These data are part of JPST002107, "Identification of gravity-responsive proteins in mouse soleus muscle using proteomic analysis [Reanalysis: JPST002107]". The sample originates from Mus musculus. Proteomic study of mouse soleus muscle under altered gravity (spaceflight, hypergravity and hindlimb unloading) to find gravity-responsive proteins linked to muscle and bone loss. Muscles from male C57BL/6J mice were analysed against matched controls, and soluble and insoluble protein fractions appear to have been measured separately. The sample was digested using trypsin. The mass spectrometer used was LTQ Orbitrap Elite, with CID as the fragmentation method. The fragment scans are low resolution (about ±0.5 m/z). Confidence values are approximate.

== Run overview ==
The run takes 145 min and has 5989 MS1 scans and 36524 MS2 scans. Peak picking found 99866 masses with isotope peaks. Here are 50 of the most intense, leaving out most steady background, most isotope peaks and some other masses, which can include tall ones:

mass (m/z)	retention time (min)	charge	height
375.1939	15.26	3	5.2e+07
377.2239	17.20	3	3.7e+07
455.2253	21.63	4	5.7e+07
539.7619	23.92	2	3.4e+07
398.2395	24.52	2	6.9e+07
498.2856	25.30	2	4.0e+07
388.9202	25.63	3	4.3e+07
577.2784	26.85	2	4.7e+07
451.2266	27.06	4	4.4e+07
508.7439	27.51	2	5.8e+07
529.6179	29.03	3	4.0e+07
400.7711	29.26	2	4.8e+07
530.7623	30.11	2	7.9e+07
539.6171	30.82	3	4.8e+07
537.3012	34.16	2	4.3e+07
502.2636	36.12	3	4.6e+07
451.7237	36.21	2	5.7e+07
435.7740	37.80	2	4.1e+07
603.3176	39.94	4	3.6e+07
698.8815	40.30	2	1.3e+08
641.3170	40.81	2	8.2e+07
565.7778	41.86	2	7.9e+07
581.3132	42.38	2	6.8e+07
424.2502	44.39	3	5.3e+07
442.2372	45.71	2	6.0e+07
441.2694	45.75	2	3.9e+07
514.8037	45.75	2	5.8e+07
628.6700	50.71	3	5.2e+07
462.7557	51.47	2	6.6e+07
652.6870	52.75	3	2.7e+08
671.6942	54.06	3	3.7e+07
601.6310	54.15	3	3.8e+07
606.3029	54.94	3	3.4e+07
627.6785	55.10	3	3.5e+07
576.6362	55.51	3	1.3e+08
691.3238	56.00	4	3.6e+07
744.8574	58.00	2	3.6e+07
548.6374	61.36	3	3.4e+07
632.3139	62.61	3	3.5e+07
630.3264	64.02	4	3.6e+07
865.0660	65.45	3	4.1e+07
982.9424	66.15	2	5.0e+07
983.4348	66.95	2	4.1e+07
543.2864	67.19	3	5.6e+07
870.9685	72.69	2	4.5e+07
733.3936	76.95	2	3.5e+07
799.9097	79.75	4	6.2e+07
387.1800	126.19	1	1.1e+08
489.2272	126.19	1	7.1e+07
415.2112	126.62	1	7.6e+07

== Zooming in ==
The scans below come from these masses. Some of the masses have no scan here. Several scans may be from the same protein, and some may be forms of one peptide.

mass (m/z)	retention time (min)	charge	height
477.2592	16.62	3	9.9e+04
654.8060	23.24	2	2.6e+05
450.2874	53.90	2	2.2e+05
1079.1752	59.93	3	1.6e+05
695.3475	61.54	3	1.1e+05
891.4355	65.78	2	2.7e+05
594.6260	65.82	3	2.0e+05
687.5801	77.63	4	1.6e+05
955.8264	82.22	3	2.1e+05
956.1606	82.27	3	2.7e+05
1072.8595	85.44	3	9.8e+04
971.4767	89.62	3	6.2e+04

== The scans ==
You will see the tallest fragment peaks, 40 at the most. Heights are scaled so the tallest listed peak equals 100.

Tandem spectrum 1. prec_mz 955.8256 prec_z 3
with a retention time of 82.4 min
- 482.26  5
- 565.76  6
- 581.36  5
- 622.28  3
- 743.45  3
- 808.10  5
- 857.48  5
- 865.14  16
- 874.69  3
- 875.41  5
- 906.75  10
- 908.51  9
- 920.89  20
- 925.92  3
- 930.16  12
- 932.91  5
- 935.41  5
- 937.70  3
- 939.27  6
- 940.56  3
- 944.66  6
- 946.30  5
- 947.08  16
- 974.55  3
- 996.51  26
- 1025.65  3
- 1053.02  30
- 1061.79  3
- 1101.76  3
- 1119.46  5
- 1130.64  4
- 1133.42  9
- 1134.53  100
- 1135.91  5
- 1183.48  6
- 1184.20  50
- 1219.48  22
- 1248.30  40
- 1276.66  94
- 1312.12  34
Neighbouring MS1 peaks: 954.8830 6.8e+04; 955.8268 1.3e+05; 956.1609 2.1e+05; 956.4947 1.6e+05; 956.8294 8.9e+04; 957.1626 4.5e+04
Possible identities:
* GSVAGGAVYLVYDQELLGPSDKSEAALR (confidence 0.90)
Explained peaks:
mz,ion
482.26,b7-H2O
565.76,y11^2+
581.36,b8-H2O
743.45,y14^2+
857.48,b10-H2O
865.14,y16^2+
875.41,b10
974.55,b11
1053.02,y19^2+
1130.64,y11
1134.53,y20^2+
1183.48,y21^2+
1219.48,y22^2+
1312.12,y25^2+

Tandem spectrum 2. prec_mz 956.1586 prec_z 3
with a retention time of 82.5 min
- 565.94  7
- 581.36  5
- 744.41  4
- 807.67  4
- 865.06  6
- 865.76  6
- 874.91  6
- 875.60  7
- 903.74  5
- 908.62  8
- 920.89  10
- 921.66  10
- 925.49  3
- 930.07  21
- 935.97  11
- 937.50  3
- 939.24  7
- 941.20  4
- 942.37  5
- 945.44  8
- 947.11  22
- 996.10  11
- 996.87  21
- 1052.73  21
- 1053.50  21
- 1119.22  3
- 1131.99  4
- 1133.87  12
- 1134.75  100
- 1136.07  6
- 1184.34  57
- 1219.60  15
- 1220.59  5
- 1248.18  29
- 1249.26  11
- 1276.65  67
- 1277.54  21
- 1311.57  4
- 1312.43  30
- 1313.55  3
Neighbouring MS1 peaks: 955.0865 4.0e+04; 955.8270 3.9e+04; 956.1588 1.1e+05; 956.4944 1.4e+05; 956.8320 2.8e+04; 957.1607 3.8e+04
Possible identities:
* GSVAGGAVYLVYDQ(+0.98)ELLGPSDKSEAALR (confidence 0.40)
* another sequence or form (confidence 0.60)
Explained peaks:
mz,ion
565.94,y11^2+
581.36,b8-H2O
744.41,b9-H2O
865.76,y16^2+
875.60,b10
947.11,y17^2+
996.87,y18^2+
1134.75,y20^2+
1184.34,y21^2+
1248.18,y23^2+
1276.65,y24^2+
1312.43,y25^2+

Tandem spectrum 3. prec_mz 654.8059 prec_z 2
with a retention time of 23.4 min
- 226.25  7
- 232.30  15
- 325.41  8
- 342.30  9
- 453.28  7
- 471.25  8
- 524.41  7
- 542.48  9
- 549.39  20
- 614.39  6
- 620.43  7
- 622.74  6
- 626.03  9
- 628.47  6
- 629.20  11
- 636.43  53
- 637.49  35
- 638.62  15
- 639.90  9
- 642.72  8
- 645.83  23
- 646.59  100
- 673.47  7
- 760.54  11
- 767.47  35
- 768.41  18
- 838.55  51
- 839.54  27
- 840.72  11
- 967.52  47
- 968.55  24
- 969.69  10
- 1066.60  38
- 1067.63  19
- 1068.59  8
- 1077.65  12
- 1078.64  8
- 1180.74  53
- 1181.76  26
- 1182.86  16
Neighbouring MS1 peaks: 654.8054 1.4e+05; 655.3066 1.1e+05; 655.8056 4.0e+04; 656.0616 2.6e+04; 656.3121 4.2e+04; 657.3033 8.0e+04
Possible identities:
* KNVEAMSGMEGR (confidence 0.99)
Explained peaks:
mz,ion
226.25,b2-NH3
232.30,y2
325.41,b3-NH3
342.30,b3
453.28,b4-H2O
471.25,b4
524.41,b5-H2O
542.48,b5
549.39,y5
636.43,y6
645.83,prec-H2O^2+
673.47,b6
760.54,b7
767.47,y7
768.41,y7 isotope
838.55,y8
839.54,y8 isotope
967.52,y9
968.55,y9 isotope
1066.60,y10
1067.63,y10 isotope
1077.65,b10
1078.64,b10 isotope
1180.74,y11
1181.76,y11 isotope

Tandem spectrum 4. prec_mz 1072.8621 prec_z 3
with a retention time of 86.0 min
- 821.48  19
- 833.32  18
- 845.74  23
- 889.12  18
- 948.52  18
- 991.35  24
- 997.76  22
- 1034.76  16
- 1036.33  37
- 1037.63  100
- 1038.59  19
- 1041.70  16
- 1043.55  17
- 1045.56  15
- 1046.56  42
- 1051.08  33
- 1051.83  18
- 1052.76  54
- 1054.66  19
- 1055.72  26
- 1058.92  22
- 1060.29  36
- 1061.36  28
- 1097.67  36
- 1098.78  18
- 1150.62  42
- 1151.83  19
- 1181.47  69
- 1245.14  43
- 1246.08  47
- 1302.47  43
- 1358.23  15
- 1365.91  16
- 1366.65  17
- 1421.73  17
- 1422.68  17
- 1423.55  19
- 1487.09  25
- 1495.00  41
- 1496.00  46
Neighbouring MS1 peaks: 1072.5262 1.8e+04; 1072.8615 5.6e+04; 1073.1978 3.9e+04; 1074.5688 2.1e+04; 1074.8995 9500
Possible identities:
* VQEQELKYEFEQGLSEKLSEQELEFR at M+1 (confidence 0.75)
* another sequence or form (confidence 0.25)
Explained peaks:
mz,ion
821.48,y6
833.32,y14^2+
1037.63,y8
1038.59,y8 isotope
1150.62,y9
1181.47,y19^2+
1245.14,y20^2+
1366.65,y22^2+
1423.55,b11
1495.00,y24^2+ or y12

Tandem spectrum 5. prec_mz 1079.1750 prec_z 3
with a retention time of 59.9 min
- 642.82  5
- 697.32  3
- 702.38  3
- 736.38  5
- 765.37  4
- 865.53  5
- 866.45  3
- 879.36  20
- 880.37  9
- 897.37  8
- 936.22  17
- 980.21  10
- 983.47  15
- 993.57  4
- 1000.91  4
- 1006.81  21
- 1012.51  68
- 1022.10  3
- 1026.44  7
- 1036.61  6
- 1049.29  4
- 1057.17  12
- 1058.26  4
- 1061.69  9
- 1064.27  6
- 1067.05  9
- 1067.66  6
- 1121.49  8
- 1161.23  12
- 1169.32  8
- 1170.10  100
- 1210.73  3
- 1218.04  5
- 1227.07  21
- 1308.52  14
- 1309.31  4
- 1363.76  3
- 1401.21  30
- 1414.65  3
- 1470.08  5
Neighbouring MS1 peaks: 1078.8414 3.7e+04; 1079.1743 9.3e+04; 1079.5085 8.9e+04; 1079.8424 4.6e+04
Possible identities: unknown

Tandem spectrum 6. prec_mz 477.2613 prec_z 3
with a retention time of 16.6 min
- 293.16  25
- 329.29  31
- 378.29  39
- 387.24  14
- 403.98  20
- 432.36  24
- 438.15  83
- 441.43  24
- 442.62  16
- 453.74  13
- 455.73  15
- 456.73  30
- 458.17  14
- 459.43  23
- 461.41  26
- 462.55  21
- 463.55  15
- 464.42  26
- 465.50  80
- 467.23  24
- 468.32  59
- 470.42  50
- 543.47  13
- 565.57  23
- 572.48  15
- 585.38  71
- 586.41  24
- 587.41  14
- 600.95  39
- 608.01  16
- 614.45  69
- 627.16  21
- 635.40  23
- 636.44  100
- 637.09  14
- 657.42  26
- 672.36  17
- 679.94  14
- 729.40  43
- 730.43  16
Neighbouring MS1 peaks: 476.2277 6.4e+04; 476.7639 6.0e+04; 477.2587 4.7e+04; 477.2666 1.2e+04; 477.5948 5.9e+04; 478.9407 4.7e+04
Possible identities:
* ASAAAK(+57.02)SEPVSVQK (confidence 0.50)
* ASAAAKSE(+57.02)PVSVQK (confidence 0.40)
Too few site-determining ions to place the modification firmly.
Explained peaks under the best match:
mz,ion
329.29,y6^2+
387.24,b8^2+
461.41,y4
565.57,y10^2+
600.95,y11^2+
636.44,y12^2+
657.42,y6
679.94,y13^2+

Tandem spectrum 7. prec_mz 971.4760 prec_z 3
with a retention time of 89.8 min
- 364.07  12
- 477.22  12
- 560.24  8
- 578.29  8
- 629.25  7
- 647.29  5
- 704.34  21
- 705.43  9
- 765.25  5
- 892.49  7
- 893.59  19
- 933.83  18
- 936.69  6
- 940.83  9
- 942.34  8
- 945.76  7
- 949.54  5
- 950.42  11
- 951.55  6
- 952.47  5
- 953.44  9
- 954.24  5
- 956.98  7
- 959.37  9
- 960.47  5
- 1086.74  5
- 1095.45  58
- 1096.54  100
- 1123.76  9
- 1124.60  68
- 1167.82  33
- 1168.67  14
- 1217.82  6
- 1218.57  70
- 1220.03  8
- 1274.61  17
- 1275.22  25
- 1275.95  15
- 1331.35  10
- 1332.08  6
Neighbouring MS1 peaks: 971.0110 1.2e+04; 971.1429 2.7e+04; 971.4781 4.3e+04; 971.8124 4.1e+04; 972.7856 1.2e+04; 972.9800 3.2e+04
Possible identities:
* (+43.01)-AHLLTSGPPPDEQDFIQAYEEVREK (confidence 0.35)
* another sequence or form (confidence 0.65)
Explained peaks:
mz,ion
477.22,y7^2+
892.49,y14^2+
933.83,y24^3+
936.69,b17-H2O^2+
945.76,b17^2+
950.42,y15^2+
1086.74,y18-H2O^2+
1095.45,y18^2+
1167.82,y20^2+
1274.61,y22^2+
1331.35,y23^2+

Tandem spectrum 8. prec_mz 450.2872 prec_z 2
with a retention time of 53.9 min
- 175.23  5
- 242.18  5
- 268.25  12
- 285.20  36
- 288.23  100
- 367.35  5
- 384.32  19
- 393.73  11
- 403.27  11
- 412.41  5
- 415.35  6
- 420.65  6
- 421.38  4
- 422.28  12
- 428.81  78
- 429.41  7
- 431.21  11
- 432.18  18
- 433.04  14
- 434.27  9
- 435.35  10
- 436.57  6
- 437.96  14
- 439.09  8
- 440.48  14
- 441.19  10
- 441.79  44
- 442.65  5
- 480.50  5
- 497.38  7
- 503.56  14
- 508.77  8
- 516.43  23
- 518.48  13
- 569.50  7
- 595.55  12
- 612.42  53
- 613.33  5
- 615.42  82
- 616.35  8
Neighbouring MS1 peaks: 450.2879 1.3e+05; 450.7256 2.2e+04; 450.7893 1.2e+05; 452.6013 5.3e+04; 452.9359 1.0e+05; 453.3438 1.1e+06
Possible identities:
* LK(+43.01)VLDLR (confidence 0.85)
* another sequence or form (confidence 0.15)
Explained peaks:
mz,ion
175.23,y1
268.25,b2-NH3
285.20,b2
288.23,y2
367.35,b3-NH3
384.32,b3
393.73,y6^2+
403.27,y3
441.19,prec-H2O^2+
497.38,b4
516.43,y4
612.42,b5
613.33,b5 isotope
615.42,y5
616.35,y5 isotope

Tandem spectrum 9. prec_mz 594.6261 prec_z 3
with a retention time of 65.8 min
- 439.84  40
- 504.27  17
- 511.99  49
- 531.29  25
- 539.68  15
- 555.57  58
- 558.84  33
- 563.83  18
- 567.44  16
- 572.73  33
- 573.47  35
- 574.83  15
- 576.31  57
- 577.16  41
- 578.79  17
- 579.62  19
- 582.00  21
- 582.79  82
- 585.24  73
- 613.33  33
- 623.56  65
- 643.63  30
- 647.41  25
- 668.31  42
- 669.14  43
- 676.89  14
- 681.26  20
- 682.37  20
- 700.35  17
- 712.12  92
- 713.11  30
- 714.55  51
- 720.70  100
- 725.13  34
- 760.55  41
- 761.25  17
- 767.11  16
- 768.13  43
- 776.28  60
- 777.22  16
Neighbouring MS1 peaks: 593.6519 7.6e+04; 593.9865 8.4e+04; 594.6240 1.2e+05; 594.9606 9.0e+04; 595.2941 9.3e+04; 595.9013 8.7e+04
Possible identities:
* C(+57.02)PIQGLVEGQSYQFR (confidence 0.90)
Explained peaks:
mz,ion
585.24,b11^2+
613.33,y4
669.14,b6
700.35,y5
768.13,b7

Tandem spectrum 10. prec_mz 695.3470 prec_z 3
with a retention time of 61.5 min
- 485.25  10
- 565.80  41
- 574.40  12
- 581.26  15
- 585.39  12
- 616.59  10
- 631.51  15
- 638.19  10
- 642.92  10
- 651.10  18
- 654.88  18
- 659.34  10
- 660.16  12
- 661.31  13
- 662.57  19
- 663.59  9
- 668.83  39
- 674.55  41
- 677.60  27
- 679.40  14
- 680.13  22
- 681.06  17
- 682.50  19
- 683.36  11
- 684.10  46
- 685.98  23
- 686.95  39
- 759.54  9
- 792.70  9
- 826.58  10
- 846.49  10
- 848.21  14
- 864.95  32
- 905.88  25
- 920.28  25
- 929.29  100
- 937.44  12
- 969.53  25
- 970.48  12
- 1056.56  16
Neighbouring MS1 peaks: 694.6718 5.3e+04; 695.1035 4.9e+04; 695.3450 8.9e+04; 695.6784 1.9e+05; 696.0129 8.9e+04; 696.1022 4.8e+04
Possible identities:
* VQEQELKYEFEQGLSEK (confidence 0.90)
Explained peaks:
mz,ion
485.25,b4
574.40,b9^2+
661.31,y6
662.57,y16^3+
679.40,y11^2+
929.29,y15^2+
937.44,y8
969.53,b16^2+

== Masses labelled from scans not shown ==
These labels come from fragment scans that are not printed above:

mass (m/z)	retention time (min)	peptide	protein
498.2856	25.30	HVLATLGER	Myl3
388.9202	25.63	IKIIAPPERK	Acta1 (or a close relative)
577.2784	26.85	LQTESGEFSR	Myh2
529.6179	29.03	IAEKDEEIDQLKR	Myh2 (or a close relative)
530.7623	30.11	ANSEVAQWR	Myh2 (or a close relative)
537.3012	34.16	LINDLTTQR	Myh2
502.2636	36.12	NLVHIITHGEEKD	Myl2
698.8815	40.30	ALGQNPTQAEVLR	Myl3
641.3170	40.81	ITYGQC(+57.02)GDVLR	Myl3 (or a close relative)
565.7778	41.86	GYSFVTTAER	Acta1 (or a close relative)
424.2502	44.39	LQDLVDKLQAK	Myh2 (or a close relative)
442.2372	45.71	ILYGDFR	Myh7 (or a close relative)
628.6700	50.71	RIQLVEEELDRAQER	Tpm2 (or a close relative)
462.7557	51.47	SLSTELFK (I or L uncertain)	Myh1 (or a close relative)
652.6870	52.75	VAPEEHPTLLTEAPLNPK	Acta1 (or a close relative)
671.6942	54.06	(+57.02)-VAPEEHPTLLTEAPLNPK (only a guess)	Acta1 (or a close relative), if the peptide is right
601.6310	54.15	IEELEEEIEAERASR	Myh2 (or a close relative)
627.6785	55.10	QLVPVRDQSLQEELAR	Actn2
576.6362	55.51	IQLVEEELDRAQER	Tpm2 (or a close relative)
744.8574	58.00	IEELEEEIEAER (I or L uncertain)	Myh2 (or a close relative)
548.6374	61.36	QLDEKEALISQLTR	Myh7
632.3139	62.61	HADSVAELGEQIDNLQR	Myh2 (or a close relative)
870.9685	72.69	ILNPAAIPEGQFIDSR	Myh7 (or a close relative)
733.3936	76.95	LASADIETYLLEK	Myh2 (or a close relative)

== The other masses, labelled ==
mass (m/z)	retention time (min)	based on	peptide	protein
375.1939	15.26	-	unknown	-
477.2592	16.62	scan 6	ASAAAK(+57.02)SEPVSVQK (site uncertain)	Pdlim5
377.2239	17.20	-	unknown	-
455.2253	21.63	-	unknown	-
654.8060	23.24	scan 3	KNVEAMSGMEGR	Tnni1
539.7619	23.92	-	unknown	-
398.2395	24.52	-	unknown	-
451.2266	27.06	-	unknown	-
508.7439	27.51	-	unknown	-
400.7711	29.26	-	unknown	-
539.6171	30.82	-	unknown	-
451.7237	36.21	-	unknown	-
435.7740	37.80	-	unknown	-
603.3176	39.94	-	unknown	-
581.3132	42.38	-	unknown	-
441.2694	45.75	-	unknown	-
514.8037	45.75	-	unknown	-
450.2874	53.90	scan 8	LK(+43.01)VLDLR	Tnni1 (or a close relative)
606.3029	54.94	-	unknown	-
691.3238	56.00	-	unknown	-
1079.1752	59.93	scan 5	unknown	-
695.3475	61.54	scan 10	VQEQELKYEFEQGLSEK	Immt
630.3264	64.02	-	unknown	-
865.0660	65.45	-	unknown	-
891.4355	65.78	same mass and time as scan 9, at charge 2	C(+57.02)PIQGLVEGQSYQFR	Myom3
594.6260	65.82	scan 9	C(+57.02)PIQGLVEGQSYQFR	Myom3
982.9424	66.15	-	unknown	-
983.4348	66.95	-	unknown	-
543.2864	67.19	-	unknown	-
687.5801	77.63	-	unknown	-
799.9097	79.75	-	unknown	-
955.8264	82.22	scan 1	GSVAGGAVYLVYDQELLGPSDKSEAALR	Micos13
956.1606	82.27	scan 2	GSVAGGAVYLVYDQ(+0.98)ELLGPSDKSEAALR (only a guess)	Micos13, if the peptide is right
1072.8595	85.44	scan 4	VQEQELKYEFEQGLSEKLSEQELEFR at M+1 (uncertain)	Immt, if the peptide is right
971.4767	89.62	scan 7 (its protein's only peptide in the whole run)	(+43.01)-AHLLTSGPPPDEQDFIQAYEEVREK (only a guess)	Plec, if the peptide is right (rests on one peptide)
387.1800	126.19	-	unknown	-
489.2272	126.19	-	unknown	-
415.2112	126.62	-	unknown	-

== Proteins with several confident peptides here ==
- Scans 3 and 8: 2 peptides of Troponin I, slow skeletal muscle (Tnni1, Q9WUZ5). These scans cover residues 99-105 and 163-174 of its 187 residues. 1 of the peptides could also come from a close relative.